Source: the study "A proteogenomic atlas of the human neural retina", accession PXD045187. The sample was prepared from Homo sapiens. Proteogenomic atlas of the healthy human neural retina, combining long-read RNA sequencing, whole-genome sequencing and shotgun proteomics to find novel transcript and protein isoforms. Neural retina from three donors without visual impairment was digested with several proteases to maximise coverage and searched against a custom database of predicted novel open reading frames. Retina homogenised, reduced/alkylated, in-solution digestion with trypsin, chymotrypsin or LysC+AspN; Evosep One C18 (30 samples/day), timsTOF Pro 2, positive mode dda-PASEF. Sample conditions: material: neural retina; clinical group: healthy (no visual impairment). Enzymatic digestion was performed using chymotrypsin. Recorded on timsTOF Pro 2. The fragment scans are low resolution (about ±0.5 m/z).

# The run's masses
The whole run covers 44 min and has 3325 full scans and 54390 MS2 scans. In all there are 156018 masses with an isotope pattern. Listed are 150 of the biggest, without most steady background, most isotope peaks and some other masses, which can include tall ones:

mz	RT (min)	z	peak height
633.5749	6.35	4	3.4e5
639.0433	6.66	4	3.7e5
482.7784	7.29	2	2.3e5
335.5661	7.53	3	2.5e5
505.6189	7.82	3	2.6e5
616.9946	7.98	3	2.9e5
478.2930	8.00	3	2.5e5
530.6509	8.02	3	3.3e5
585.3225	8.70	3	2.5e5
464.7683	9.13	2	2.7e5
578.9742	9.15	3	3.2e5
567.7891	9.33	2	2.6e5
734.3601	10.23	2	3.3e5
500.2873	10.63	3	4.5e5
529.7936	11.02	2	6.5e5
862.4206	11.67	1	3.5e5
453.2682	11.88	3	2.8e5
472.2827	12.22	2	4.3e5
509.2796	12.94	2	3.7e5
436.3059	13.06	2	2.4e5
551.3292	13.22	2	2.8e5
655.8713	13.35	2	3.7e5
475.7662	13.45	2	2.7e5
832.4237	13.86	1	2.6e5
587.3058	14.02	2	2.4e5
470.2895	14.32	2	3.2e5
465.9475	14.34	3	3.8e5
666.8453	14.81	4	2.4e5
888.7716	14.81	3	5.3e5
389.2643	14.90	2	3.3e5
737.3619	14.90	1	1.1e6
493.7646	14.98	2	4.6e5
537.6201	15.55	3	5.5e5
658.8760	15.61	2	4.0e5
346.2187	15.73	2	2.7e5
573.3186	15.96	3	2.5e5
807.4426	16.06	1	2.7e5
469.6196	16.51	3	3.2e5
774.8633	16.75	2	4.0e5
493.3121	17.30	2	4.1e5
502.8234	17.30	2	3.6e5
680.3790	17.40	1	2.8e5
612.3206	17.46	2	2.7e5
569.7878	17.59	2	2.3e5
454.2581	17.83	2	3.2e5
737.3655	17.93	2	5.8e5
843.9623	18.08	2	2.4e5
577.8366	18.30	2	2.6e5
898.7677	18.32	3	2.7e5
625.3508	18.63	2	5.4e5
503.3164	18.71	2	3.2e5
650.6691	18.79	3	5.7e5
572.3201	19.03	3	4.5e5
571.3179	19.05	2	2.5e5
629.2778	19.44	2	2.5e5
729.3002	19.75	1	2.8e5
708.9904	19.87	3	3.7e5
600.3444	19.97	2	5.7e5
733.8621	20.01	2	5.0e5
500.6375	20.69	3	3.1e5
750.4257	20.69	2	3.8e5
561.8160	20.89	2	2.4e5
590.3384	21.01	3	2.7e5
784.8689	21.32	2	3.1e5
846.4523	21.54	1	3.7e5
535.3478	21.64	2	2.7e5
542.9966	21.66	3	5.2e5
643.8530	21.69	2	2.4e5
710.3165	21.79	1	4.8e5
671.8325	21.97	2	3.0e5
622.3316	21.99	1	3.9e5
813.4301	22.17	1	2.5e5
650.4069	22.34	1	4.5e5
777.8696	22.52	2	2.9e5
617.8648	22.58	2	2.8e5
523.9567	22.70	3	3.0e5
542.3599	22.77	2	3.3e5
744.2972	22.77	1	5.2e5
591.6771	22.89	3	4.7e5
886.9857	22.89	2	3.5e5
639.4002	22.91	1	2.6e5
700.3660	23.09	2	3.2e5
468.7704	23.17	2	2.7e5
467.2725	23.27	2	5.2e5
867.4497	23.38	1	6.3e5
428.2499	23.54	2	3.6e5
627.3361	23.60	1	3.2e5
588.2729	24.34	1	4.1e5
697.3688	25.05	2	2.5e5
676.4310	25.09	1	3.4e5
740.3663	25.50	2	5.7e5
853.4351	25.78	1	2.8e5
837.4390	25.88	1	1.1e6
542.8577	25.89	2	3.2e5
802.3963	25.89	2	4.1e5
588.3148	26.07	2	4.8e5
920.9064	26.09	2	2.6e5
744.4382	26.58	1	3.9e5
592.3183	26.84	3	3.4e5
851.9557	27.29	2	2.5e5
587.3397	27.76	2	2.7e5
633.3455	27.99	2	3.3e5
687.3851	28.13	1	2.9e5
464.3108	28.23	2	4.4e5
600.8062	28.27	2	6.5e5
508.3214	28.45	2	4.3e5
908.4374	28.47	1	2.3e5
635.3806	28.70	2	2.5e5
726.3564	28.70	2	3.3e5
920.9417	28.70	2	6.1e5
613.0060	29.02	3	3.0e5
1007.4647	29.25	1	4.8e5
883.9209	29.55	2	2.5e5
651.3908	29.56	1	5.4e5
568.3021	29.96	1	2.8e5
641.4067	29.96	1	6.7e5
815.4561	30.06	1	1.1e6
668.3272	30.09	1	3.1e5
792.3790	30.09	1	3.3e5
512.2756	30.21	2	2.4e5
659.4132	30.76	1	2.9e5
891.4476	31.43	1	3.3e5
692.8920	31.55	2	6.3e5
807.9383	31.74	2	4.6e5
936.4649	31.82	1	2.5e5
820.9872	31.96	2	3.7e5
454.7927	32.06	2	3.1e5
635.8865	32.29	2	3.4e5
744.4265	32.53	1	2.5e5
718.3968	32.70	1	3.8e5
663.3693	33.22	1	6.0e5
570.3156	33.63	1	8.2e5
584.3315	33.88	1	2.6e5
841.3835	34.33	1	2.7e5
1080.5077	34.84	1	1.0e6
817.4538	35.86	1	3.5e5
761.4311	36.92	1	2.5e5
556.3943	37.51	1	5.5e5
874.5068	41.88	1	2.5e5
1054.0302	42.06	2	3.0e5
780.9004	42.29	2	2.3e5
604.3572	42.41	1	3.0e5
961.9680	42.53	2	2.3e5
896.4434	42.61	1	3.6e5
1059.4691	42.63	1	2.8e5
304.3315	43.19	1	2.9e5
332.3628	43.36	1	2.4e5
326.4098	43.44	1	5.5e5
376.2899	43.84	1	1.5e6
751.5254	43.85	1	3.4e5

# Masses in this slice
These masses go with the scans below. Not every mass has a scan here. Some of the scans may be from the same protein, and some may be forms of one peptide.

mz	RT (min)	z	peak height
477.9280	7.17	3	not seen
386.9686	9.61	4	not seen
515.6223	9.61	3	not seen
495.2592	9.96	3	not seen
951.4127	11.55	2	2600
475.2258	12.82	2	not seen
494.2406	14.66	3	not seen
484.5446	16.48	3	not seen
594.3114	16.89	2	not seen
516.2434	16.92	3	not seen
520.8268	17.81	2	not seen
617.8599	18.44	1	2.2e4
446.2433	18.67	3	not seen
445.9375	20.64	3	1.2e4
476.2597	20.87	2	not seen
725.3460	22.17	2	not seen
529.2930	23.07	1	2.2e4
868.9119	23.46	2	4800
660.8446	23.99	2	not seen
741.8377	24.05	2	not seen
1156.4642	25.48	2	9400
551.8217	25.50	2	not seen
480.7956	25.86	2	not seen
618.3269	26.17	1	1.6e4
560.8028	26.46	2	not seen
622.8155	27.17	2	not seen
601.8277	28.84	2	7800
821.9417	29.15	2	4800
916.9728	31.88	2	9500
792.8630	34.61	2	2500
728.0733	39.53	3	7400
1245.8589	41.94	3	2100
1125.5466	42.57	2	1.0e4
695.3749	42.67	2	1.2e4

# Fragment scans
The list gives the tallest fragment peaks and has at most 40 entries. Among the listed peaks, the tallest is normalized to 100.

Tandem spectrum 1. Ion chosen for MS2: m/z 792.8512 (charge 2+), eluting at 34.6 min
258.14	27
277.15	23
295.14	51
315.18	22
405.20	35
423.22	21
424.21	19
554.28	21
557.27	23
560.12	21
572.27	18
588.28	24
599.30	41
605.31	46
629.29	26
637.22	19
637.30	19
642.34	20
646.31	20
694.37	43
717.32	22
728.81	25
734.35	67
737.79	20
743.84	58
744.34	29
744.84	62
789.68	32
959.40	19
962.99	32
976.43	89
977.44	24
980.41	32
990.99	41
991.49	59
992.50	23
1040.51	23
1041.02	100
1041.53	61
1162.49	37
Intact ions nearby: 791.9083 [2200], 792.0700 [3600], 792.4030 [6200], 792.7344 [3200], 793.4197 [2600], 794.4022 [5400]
Proposed sequence: IYDNVENQWQEF (0.99)
Identified fragments:
b2	277.15
y2	295.14
y3-18	405.20
y3	423.22
b5-17	588.28
b5	605.31
b6-17	717.32
b6	734.35
b8-17	959.40
b8	976.43
b8 M+1	977.44
y7	980.41
b9	1162.49

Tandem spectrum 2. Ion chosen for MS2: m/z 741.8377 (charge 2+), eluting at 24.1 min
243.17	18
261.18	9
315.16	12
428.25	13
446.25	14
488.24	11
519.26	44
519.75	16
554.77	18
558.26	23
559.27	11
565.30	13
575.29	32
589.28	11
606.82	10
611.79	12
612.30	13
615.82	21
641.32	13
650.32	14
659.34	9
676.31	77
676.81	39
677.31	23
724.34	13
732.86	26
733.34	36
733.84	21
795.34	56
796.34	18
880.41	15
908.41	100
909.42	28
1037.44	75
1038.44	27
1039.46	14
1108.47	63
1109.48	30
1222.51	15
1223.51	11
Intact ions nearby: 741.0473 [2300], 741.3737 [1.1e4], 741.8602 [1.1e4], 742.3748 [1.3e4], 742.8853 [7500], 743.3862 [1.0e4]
Proposed sequence: DTDRSGYIEANEL (0.99)
Identified fragments:
y2-18	243.17
y2	261.18
y4-18	428.25
y4	446.25
b4	488.24
b9(2+)	519.26
b10(2+)	554.77
b5-17 or y5-17	558.26
y5	575.29
b11(2+)	611.79
b12(2+)	676.31
parent-18(2+)	732.86
b7	795.34
b7 M+1	796.34
a8	880.41
y8	908.41
y8 M+1	909.42
b9	1037.44
b9 M+1	1038.44
b10	1108.47
b10 M+1	1109.48
b11	1222.51
b11 M+1	1223.51

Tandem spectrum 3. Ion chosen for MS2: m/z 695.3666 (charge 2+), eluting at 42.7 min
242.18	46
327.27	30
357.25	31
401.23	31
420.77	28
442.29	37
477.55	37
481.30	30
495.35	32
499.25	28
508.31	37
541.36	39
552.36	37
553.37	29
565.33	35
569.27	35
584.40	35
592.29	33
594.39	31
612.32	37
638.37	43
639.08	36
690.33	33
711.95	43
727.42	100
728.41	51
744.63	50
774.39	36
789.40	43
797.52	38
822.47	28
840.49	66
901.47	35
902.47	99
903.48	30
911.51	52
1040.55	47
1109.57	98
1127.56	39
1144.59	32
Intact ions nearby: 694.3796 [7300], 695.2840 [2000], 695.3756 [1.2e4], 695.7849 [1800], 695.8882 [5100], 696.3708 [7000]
Proposed sequence: AIGLSVADLAESIM (0.99)
Identified fragments:
b3	242.18
a4	327.27
b5	442.29
b6	541.36
b7-18	594.39
b7	612.32
b8	727.42
b8 M+1	728.41
b9-18	822.47
b9	840.49
b10	911.51
b11	1040.55
b12-18	1109.57
b12	1127.56

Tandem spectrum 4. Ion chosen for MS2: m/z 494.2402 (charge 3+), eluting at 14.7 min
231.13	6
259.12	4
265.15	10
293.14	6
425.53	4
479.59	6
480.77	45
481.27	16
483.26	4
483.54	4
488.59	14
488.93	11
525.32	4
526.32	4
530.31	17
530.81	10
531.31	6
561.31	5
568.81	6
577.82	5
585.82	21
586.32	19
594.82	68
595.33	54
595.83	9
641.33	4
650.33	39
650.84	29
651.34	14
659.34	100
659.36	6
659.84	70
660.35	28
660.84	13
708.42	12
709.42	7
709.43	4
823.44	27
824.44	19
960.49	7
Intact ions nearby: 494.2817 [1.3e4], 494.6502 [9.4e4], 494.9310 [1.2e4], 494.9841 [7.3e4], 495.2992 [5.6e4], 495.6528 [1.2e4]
Proposed sequence: YEEVHDLERKY (0.99)
Identified fragments:
a2	265.15
b2	293.14
y7(2+)	480.77
parent-18(3+)	488.59
y8(2+)	530.31
y9-18(2+)	585.82
y9(2+)	594.82
y4	595.33
b10-18(2+)	641.33
b10(2+)	650.33
y10(2+)	659.34
y5	708.42
y5 M+1	709.42
y6	823.44
y6 M+1	824.44
y7	960.49

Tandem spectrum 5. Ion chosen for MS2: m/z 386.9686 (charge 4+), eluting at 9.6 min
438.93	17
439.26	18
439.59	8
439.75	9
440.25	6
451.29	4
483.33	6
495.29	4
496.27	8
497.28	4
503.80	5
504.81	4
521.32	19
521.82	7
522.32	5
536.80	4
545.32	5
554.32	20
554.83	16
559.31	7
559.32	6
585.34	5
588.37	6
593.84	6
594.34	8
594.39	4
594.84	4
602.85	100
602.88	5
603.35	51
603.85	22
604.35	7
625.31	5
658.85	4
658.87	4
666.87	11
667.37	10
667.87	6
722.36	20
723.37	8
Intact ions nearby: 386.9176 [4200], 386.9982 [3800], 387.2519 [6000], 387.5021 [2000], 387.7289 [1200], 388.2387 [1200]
Proposed sequence: LVQPTKRPEGRTY (0.99)
Identified fragments:
y3	439.26
y4	496.27
b5-18	521.32
y10(2+)	602.85
y5	625.31
y11(2+)	666.87
y6	722.36
y6 M+1	723.37

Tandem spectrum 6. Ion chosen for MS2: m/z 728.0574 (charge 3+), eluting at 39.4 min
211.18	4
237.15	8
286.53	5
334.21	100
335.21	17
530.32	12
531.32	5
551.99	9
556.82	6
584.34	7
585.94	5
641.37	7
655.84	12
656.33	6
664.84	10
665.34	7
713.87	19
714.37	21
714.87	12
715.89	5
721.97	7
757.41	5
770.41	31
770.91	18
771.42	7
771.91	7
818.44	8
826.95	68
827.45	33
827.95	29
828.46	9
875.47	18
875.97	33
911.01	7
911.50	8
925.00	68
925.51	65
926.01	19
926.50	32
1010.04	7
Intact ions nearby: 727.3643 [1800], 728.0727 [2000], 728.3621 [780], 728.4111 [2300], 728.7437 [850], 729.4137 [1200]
Proposed sequence: YRHIADLAGNSEVILPVPAF (0.90)
Identified fragments:
y2	237.15
y3	334.21
y5	530.32
y5 M+1	531.32
b15(3+)	551.99
b5	641.37
b13(2+)	713.87
b14(2+)	770.41
b15(2+)	826.95
b16(2+)	875.47
b17(2+)	925.00
y19(2+)	1010.04

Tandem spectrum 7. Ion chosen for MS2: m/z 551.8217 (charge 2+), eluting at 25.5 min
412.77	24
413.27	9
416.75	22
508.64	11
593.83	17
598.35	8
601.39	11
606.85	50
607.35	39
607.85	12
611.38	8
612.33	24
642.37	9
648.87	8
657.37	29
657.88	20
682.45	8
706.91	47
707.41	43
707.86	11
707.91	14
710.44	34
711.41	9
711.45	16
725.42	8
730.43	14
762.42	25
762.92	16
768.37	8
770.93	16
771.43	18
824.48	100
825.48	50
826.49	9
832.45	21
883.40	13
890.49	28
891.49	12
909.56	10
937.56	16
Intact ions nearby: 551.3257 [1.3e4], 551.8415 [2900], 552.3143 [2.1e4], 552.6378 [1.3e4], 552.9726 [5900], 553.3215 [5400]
Proposed sequence: LVQRNVNIF (0.99)
Identified fragments:
b5	611.38
a6	682.45
b6	710.44
b6 M+1	711.41
y6	762.42
b7	824.48
b7 M+1	825.48
y7	890.49
y7 M+1	891.49
a8	909.56
b8	937.56

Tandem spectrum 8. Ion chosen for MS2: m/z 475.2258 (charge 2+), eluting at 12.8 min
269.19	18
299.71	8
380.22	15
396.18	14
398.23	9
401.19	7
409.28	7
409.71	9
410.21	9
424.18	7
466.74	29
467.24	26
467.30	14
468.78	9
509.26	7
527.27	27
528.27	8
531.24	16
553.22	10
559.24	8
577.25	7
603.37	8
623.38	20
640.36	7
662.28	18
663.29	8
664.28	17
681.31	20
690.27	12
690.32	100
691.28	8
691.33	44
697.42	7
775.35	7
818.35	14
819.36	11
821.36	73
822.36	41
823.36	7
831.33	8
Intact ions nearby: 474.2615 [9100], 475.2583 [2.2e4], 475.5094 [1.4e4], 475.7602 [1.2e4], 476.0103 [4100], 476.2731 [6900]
Proposed sequence: KMYEEHL (0.98)
Identified fragments:
y2	269.19
y3-18	380.22
y3	398.23
b6(2+)	409.71
y4-18	509.26
y4	527.27
y4 M+1	528.27
b5-17	664.28
b5	681.31
y5	690.32
y5 M+1	691.28
b6	818.35
y6	821.36
y6 M+1	822.36

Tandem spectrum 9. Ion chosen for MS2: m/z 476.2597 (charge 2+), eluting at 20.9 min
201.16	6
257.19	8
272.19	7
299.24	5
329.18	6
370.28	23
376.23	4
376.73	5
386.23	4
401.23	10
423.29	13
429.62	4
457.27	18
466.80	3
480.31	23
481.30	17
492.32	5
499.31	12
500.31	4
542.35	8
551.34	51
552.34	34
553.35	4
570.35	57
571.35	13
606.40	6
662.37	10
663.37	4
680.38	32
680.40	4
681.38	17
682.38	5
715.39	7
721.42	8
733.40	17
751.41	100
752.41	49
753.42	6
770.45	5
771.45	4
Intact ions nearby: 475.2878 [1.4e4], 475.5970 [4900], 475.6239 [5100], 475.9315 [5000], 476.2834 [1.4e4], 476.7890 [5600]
Proposed sequence: SLAEAGKLY (0.99)
Identified fragments:
b2	201.16
b3	272.19
y7(2+)	376.23
b4	401.23
y3	423.29
y4	480.31
y5	551.34
y6-18	662.37
y6	680.38
y7-18	733.40
y7	751.41
y7 M+1	752.41
b8	770.45

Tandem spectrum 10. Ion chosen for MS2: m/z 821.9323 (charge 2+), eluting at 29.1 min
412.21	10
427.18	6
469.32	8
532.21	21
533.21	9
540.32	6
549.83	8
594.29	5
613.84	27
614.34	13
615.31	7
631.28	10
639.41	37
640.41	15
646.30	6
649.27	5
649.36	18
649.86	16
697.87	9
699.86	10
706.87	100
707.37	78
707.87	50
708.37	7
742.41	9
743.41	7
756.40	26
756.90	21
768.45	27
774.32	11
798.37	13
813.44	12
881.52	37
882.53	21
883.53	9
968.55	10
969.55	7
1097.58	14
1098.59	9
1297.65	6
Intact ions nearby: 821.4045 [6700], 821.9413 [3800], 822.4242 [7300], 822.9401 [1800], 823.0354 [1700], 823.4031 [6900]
Proposed sequence: LAQRAVELSEEADVL (0.99)
Identified fragments:
b4	469.32
b5	540.32
b11(2+)	613.84
b6	639.41
b6 M+1	640.41
b12(2+)	649.36
b13(2+)	706.87
b14(2+) or y14-18(2+)	756.40
b7	768.45
b8	881.52
b8 M+1	882.53
b9	968.55
b9 M+1	969.55
b10	1097.58
b10 M+1	1098.59
b12	1297.65

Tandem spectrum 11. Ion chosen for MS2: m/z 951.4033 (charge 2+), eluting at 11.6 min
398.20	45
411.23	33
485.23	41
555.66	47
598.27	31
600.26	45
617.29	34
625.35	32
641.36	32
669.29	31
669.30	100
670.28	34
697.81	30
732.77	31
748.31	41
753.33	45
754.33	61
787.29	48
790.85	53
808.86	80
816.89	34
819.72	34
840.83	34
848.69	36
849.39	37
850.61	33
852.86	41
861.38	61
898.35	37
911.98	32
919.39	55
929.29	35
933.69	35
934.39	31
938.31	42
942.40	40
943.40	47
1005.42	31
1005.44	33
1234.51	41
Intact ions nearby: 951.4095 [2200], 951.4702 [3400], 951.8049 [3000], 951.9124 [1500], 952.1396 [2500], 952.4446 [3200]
Proposed sequence: QQSAEASSSQGTAANSQSY (0.60)
Identified fragments:
b4-17	398.20
y5	598.27
y6	669.30
y6 M+1	670.28
y9	898.35
parent-18(2+)	942.40

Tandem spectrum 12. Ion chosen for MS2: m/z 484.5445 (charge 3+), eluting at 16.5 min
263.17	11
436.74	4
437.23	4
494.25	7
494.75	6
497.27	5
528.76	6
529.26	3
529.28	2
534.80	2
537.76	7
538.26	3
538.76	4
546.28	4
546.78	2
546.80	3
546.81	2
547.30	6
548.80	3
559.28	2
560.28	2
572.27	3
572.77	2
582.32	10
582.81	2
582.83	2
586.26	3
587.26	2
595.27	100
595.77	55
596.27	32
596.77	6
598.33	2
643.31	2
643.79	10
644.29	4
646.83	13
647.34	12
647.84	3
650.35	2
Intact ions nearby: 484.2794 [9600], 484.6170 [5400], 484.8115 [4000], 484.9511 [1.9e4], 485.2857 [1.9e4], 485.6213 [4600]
Proposed sequence: RMRSEPDDSDPF (0.99)
Identified fragments:
y2	263.17
b10(2+)	595.27
b11(2+)	643.79

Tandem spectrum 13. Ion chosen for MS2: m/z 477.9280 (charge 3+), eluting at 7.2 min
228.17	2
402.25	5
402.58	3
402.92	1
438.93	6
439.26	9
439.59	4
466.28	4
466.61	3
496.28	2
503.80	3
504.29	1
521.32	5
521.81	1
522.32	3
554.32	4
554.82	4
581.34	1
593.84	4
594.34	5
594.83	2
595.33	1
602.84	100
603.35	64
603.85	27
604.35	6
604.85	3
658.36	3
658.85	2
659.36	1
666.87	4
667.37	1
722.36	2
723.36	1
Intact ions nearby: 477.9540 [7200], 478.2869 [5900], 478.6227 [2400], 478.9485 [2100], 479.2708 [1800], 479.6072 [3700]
Compared with scan 5, this peptide measures about 113.08 Da lighter. Shared peaks include that scan's y3, y6, y10(2+) and y11(2+).
Proposed sequence: VQPTKRPEGRTY (0.99)
Identified fragments:
b2	228.17
y3	439.26
y8(2+)	503.80
y10-18(2+)	593.84
y10(2+)	602.84
y11(2+)	666.87
y6	722.36
y6 M+1	723.36

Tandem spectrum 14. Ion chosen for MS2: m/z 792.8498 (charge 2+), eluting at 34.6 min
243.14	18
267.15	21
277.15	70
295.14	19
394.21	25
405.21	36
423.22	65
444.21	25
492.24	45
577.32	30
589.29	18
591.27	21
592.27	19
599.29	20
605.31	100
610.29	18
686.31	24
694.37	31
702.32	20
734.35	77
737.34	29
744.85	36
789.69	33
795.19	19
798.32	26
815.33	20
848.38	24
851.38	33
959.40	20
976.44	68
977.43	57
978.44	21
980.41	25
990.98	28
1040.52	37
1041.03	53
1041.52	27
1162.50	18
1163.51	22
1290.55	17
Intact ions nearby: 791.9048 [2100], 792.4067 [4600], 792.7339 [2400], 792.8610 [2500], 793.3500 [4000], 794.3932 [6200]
The same precursor as scan 1 and at about the same time. Recurring here: that scan's b2, b5, b6, b8, b9, y2, y3 and y7.
Proposed sequence: IYDNVENQWQEF (0.99)
Identified fragments:
b2	277.15
y2	295.14
y3-18	405.21
y3	423.22
a5	577.32
y4-18	591.27
b5	605.31
b6	734.35
y5	737.34
b7	848.38
y6	851.38
b8-17	959.40
b8	976.44
y7	980.41
b9	1162.50
b10	1290.55

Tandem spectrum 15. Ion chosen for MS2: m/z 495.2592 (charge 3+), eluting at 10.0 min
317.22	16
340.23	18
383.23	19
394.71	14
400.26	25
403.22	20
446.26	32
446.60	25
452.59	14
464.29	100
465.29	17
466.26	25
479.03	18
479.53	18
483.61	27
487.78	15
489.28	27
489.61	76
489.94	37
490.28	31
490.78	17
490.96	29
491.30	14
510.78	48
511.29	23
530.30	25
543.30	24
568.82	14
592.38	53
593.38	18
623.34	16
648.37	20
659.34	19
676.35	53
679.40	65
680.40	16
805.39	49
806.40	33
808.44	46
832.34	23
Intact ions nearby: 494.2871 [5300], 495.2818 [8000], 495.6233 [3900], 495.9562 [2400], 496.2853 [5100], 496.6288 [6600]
Proposed sequence: unassigned

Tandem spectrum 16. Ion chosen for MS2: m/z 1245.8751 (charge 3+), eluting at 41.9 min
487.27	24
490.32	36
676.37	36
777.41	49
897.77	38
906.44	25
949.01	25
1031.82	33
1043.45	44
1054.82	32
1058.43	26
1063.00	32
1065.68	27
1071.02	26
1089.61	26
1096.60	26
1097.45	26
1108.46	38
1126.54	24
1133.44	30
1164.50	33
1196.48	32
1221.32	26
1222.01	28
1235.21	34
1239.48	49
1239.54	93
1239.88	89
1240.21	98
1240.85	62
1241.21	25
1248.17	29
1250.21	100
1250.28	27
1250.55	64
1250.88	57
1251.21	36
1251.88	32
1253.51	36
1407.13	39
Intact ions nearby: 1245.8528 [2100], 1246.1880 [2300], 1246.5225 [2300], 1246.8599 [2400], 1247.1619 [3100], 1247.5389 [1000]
Proposed sequence: [Acetyl]-ADIDNKEQSELDQDLDDVEEVEEEETGEETKL (0.90)
Identified fragments:
y4	490.32
y6	676.37
y7	777.41
y8	906.44
b9 or b18(2+)	1043.45
b19(2+)	1108.46
y10	1164.50
b21(2+)	1222.01
parent-18(3+)	1240.21

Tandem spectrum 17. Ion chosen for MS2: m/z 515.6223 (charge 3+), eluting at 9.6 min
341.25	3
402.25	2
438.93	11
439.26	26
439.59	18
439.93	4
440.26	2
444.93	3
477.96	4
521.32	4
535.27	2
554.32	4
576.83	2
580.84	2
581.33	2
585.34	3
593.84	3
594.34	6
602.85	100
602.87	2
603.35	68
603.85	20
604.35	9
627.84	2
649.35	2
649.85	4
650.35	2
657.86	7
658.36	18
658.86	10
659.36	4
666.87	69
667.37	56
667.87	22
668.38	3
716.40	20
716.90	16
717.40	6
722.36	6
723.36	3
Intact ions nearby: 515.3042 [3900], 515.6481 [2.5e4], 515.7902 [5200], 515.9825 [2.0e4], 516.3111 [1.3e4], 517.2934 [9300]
Same neutral mass as scan 5, at another charge and at about the same time. Recurring here: scan 5's y3, y6, y10(2+) and y11(2+).
Proposed sequence: LVQPTKRPEGRTY (0.99)
Identified fragments:
b3	341.25
y3	439.26
b5-18	521.32
y10(2+)	602.85
y11(2+)	666.87
y12(2+)	716.40
y6	722.36
y6 M+1	723.36

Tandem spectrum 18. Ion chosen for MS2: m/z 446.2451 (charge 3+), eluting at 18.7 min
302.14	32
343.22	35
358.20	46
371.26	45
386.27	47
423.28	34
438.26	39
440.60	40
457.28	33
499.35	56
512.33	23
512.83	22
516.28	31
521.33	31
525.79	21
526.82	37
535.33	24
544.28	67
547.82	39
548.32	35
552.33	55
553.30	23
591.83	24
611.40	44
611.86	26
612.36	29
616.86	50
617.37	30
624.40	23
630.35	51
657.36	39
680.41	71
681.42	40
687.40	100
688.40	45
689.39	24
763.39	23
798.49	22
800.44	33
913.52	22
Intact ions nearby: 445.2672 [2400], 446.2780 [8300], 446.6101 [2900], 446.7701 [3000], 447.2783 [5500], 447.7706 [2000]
Proposed sequence: NKDWIKEKIY (0.99)
Identified fragments:
b3	358.20
y3	423.28
parent-18(3+)	440.60
b8-18(2+)	512.83
y4-17	535.33
b4	544.28
y8(2+)	547.82
y4	552.33
y4 M+1	553.30
y9(2+)	611.86
b5	657.36
y5	680.41
y5 M+1	681.42

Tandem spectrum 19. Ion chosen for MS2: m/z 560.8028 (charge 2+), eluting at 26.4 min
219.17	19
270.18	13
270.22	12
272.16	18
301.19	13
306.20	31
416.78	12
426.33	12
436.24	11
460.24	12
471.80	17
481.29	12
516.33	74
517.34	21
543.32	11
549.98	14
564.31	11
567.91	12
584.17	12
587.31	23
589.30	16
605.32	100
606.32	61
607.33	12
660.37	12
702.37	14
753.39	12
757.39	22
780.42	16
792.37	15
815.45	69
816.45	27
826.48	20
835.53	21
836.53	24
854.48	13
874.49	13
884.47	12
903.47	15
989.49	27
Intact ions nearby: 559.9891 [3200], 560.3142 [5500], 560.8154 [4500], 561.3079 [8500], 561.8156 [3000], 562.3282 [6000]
Proposed sequence: KNSFQPISSL (0.98)
Identified fragments:
y2	219.17
y3	306.20
b4-17	460.24
y5	516.33
y5 M+1	517.34
b5-18	587.31
b5	605.32
b6	702.37
b7	815.45
b7 M+1	816.45
a8	874.49
b8-18	884.47
b9	989.49

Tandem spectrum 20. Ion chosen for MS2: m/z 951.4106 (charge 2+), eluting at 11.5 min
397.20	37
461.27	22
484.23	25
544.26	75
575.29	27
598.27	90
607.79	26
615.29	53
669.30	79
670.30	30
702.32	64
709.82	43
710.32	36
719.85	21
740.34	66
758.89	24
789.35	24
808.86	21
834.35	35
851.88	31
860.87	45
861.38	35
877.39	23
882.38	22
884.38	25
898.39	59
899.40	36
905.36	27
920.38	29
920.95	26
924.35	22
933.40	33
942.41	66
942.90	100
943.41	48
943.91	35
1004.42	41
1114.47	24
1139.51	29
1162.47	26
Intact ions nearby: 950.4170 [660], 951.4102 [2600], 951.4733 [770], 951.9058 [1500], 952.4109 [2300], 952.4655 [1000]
Proposed sequence: QQSAEASSSQGTAANSQSY (0.99)
Identified fragments:
y3	397.20
y4	484.23
b5	544.26
y5	598.27
b6	615.29
y6	669.30
y6 M+1	670.30
b7	702.32
y7	740.34
b8	789.35
y9	898.39
y9 M+1	899.40
parent-18(2+)	942.41
b10	1004.42
b12	1162.47

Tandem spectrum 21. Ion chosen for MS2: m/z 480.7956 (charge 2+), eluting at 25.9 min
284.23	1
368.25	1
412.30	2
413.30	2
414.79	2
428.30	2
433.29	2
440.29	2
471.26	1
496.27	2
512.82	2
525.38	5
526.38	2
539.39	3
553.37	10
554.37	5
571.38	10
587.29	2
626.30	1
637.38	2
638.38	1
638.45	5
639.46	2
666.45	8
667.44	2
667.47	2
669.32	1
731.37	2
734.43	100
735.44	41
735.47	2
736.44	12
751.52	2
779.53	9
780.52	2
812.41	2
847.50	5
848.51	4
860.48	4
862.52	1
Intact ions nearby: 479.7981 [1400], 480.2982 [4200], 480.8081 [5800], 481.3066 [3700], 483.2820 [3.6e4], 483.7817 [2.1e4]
Proposed sequence: IIPRSVLY (0.99)
Identified fragments:
a5	539.39
y5	637.38
a6	638.45
b6	666.45
b6 M+1	667.44
y6	734.43
y6 M+1	735.44
a7	751.52
b7	779.53
b7 M+1	780.52
y7	847.50

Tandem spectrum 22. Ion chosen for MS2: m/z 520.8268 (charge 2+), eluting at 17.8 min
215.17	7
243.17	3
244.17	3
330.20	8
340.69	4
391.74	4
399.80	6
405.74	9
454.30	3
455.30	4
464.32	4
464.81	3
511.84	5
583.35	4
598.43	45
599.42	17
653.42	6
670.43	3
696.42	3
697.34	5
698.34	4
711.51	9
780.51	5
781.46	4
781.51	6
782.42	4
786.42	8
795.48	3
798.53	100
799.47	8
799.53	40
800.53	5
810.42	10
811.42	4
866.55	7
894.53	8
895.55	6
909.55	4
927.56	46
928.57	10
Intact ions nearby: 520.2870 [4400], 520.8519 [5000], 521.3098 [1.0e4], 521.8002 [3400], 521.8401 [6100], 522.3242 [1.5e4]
Proposed sequence: IESLPRVVK (0.99)
Identified fragments:
a2	215.17
b2	243.17
b3	330.20
y7(2+)	399.80
y8(2+)	464.32
parent-18(2+)	511.84
y5	598.43
y5 M+1	599.42
b6	696.42
y6	711.51
y7-18	780.51
y7-17	781.51
b7	795.48
y7	798.53
y7 M+1	799.47
a8	866.55
b8	894.53
b8 M+1	895.55
y8-18	909.55
y8	927.56
y8 M+1	928.57

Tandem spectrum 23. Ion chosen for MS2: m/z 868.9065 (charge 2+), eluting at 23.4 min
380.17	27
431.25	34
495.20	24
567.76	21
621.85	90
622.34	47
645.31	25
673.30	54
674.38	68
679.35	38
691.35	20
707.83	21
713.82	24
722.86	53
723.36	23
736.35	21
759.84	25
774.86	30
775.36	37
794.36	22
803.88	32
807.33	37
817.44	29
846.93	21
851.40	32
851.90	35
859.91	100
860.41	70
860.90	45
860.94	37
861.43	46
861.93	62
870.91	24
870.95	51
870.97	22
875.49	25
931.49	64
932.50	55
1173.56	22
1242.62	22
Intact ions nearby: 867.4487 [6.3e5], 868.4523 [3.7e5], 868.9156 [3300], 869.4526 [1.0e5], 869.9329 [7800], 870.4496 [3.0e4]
Proposed sequence: EYSDPVDGSISRNQGL (0.99)
Identified fragments:
b3	380.17
y4	431.25
b4	495.20
y12(2+)	621.85
b6-18	673.30
y6	674.38
y13(2+)	679.35
b6	691.35
y14-18(2+)	713.82
y14(2+)	722.86
b14(2+)	774.86
parent-18(2+)	859.91
y9	931.49
y12	1242.62

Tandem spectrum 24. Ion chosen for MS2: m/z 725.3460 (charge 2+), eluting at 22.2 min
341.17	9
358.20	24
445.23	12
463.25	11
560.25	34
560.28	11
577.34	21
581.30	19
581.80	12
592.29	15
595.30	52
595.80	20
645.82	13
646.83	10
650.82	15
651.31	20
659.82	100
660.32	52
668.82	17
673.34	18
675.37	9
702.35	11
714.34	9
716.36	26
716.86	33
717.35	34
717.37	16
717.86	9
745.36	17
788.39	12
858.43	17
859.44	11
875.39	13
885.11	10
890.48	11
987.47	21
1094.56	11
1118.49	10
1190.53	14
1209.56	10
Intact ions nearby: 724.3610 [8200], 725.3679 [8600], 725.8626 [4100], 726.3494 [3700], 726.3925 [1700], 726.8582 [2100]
Proposed sequence: DKNSDGKIEMAEL (0.99)
Identified fragments:
b3-17	341.17
b3	358.20
b4	445.23
y4	463.25
b5	560.25
y5	592.29
b11(2+)	595.30
b12(2+)	659.82
parent-18(2+)	716.36
b7	745.36
b8	858.43
b8 M+1	859.44
y8	890.48
b9	987.47
b10	1118.49

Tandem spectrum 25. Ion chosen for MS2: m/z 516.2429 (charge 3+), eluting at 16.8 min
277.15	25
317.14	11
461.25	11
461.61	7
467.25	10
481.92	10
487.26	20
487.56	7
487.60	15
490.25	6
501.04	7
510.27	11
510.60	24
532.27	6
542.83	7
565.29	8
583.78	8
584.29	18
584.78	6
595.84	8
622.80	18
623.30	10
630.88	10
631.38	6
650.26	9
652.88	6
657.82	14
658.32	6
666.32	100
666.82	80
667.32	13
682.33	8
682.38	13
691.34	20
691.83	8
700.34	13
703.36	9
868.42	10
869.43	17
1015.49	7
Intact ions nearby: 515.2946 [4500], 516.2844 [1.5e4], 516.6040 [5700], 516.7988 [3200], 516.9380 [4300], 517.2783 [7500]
Proposed sequence: SKSDNFGEKMKEF (0.99)
Identified fragments:
y2-18	277.15
y12(3+)	487.26
parent-18(3+)	510.60
b5	532.27
y9(2+)	565.29
y10(2+)	622.80
y11(2+)	666.32
y5	682.38
b12(2+)	691.34
y7	868.42
y8	1015.49

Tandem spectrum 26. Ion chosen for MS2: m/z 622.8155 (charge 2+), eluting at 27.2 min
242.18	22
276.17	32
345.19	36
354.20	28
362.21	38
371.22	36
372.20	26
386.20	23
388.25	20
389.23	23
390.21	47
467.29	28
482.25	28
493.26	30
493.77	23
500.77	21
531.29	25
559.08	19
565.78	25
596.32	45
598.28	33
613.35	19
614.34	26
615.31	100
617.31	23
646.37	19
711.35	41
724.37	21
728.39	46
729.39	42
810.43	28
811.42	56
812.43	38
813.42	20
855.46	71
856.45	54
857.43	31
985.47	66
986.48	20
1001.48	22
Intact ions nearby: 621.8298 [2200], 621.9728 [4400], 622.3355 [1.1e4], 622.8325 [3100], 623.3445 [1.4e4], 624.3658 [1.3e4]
Proposed sequence: FAGNPQLQEQL (0.99)
Identified fragments:
y2-18	242.18
b3	276.17
a4	362.21
y3	389.23
b4	390.21
b6-17	598.28
y5-17	613.35
b6	615.31
b7-17	711.35
b7	728.39
y7	855.46
b9	985.47
b9 M+1	986.48

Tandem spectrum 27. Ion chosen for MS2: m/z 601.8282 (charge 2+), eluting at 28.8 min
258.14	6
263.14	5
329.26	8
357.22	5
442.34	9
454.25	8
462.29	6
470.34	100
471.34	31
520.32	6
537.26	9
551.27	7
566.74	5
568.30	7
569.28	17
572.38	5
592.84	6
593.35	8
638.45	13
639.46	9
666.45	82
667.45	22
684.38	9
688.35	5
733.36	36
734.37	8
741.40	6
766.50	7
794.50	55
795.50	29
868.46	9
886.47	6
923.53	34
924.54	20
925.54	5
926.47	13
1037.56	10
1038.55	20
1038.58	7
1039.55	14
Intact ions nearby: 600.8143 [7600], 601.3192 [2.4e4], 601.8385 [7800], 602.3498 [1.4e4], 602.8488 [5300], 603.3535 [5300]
Proposed sequence: SRLLPVQENF (0.99)
Identified fragments:
y2-17	263.14
a3	329.26
b3	357.22
a4	442.34
b8(2+)	462.29
b4	470.34
b4 M+1	471.34
y4-17	520.32
y4	537.26
parent-18(2+)	592.84
a6	638.45
b6	666.45
b6 M+1	667.45
y6	733.36
y6 M+1	734.37
a7	766.50
b7	794.50
b7 M+1	795.50
b8	923.53
b8 M+1	924.54
b9	1037.56

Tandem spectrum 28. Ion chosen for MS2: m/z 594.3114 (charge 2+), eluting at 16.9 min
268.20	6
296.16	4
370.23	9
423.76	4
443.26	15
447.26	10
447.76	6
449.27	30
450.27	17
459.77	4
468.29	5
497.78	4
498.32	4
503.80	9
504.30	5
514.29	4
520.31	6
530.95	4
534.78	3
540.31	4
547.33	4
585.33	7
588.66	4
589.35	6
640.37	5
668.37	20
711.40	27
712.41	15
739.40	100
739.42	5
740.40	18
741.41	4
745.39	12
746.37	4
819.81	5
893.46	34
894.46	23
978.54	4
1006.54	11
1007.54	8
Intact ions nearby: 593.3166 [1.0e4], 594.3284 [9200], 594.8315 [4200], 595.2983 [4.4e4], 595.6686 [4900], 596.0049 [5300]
Proposed sequence: SRAQPGAAPGIY (0.99)
Identified fragments:
b8(2+)	370.23
b4	443.26
b10(2+)	447.26
y4	449.27
b11(2+)	503.80
y5	520.31
b5	540.31
parent-18(2+)	585.33
a7	640.37
b7	668.37
a8	711.40
b8	739.40
y8	745.39
y8 M+1	746.37
b10	893.46
b10 M+1	894.46
a11	978.54
b11	1006.54
b11 M+1	1007.54

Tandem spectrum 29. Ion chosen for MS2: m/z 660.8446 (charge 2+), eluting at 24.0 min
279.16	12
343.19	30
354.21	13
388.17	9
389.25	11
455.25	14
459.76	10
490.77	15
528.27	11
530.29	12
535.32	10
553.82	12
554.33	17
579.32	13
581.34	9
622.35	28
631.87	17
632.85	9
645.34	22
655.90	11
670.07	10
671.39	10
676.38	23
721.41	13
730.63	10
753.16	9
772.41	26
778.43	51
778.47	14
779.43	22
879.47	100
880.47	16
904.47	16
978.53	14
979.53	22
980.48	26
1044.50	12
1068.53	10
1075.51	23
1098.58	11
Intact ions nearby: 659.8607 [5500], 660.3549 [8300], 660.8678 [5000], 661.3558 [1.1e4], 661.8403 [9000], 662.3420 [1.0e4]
Proposed sequence: VDQVTGVSRGVGF (0.99)
Identified fragments:
b3	343.19
y5	535.32
y11(2+)	553.82
y6	622.35
a7	671.39
y7	721.41
y8	778.43
y9	879.47
y9 M+1	880.47
y10	978.53
b11	1098.58

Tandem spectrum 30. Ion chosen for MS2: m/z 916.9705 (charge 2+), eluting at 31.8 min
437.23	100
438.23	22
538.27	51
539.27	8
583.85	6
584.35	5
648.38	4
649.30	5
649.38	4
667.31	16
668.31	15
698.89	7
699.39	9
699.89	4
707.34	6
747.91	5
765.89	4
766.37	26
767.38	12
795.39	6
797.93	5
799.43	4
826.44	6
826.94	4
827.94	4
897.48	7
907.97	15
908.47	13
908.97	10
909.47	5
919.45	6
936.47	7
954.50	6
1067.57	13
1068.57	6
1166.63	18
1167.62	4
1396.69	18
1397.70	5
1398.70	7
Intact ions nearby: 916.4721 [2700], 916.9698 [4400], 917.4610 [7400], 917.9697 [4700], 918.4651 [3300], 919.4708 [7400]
Proposed sequence: AALQERLDGLVETPTGY (0.99)
Identified fragments:
y4	437.23
y4 M+1	438.23
y5	538.27
y5 M+1	539.27
b11(2+)	583.85
b12(2+)	648.38
y6-18	649.30
y6	667.31
b13(2+)	698.89
y7	766.37
y7 M+1	767.38
b15(2+)	797.93
b16(2+)	826.44
b8	897.48
parent-18(2+)	907.97
b9	954.50
b10	1067.57
b10 M+1	1068.57
b11	1166.63
b11 M+1	1167.62
b13	1396.69
b13 M+1	1397.70

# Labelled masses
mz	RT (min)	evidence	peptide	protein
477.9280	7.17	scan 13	VQPTKRPEGRTY	ERH
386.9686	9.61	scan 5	LVQPTKRPEGRTY	ERH
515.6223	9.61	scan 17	LVQPTKRPEGRTY	ERH
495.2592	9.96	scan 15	unassigned	-
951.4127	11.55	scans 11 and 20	QQSAEASSSQGTAANSQSY	RBM10
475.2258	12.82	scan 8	KMYEEHL	ERH
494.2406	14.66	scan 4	YEEVHDLERKY	NAP1L1 (or a close relative)
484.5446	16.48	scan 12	RMRSEPDDSDPF	NAP1L1
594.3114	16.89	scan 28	SRAQPGAAPGIY	RBM10
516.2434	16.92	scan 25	SKSDNFGEKMKEF	CALB2
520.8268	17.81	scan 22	IESLPRVVK	NAP1L1
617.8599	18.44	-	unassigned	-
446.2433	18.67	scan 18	NKDWIKEKIY	ERH
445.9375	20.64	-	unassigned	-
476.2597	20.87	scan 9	SLAEAGKLY	CALB2
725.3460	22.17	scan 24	DKNSDGKIEMAEL	CALB2
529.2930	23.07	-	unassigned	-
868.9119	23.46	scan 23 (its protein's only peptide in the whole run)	EYSDPVDGSISRNQGL	PGM1 (rests on one peptide)
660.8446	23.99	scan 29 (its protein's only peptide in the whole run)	VDQVTGVSRGVGF	ELAVL4 (or a close relative) (rests on one peptide)
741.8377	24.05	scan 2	DTDRSGYIEANEL	CALB2
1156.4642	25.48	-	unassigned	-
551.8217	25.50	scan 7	LVQRNVNIF	LDHA
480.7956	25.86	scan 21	IIPRSVLY	NAP1L1
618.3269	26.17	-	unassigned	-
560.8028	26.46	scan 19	KNSFQPISSL	RBM10
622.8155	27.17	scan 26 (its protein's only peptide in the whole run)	FAGNPQLQEQL	UBQLN4 (rests on one peptide)
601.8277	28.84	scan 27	SRLLPVQENF	CALB2
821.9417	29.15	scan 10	LAQRAVELSEEADVL	CDK5RAP3
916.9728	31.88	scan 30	AALQERLDGLVETPTGY	NAP1L1
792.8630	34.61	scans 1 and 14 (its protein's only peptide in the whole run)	IYDNVENQWQEF	CALU (or a close relative) (rests on one peptide)
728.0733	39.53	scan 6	YRHIADLAGNSEVILPVPAF	ENO1
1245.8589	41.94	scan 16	[Acetyl]-ADIDNKEQSELDQDLDDVEEVEEEETGEETKL	NAP1L1
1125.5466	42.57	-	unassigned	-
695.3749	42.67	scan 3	AIGLSVADLAESIM	LDHA

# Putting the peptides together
- Scans 2, 9, 24, 25 and 27: 5 peptides of Calretinin (CALB2, P22676). These scans cover residues 59-71, 76-88, 120-132, 177-186 and 249-257 of its 271 residues.
- Scans 3 and 7: 2 peptides of L-lactate dehydrogenase A chain (LDHA, P00338). These scans cover residues 109-117 and 251-264 of its 332 residues.
- Scans 4, 12, 16, 21, 22 and 30: 6 peptides of Nucleosome assembly protein 1-like 1 (NAP1L1, P55209). These scans cover residues 2-33, 50-75, 96-106, 234-245 and 334-341 of its 391 residues. 1 of the peptides could also come from a close relative.
- Scans 5, 8, 13, 17 and 18: 4 peptides of Enhancer of rudimentary homolog (ERH, P84090). These scans cover residues 7-19, 34-40 and 83-92 of its 104 residues.
- Scans 19, 20 and 28: 3 peptides of RNA-binding protein 10 (RBM10, P98175). These scans cover residues 497-527 and 670-679 of its 930 residues. Scan 11 may belong here too.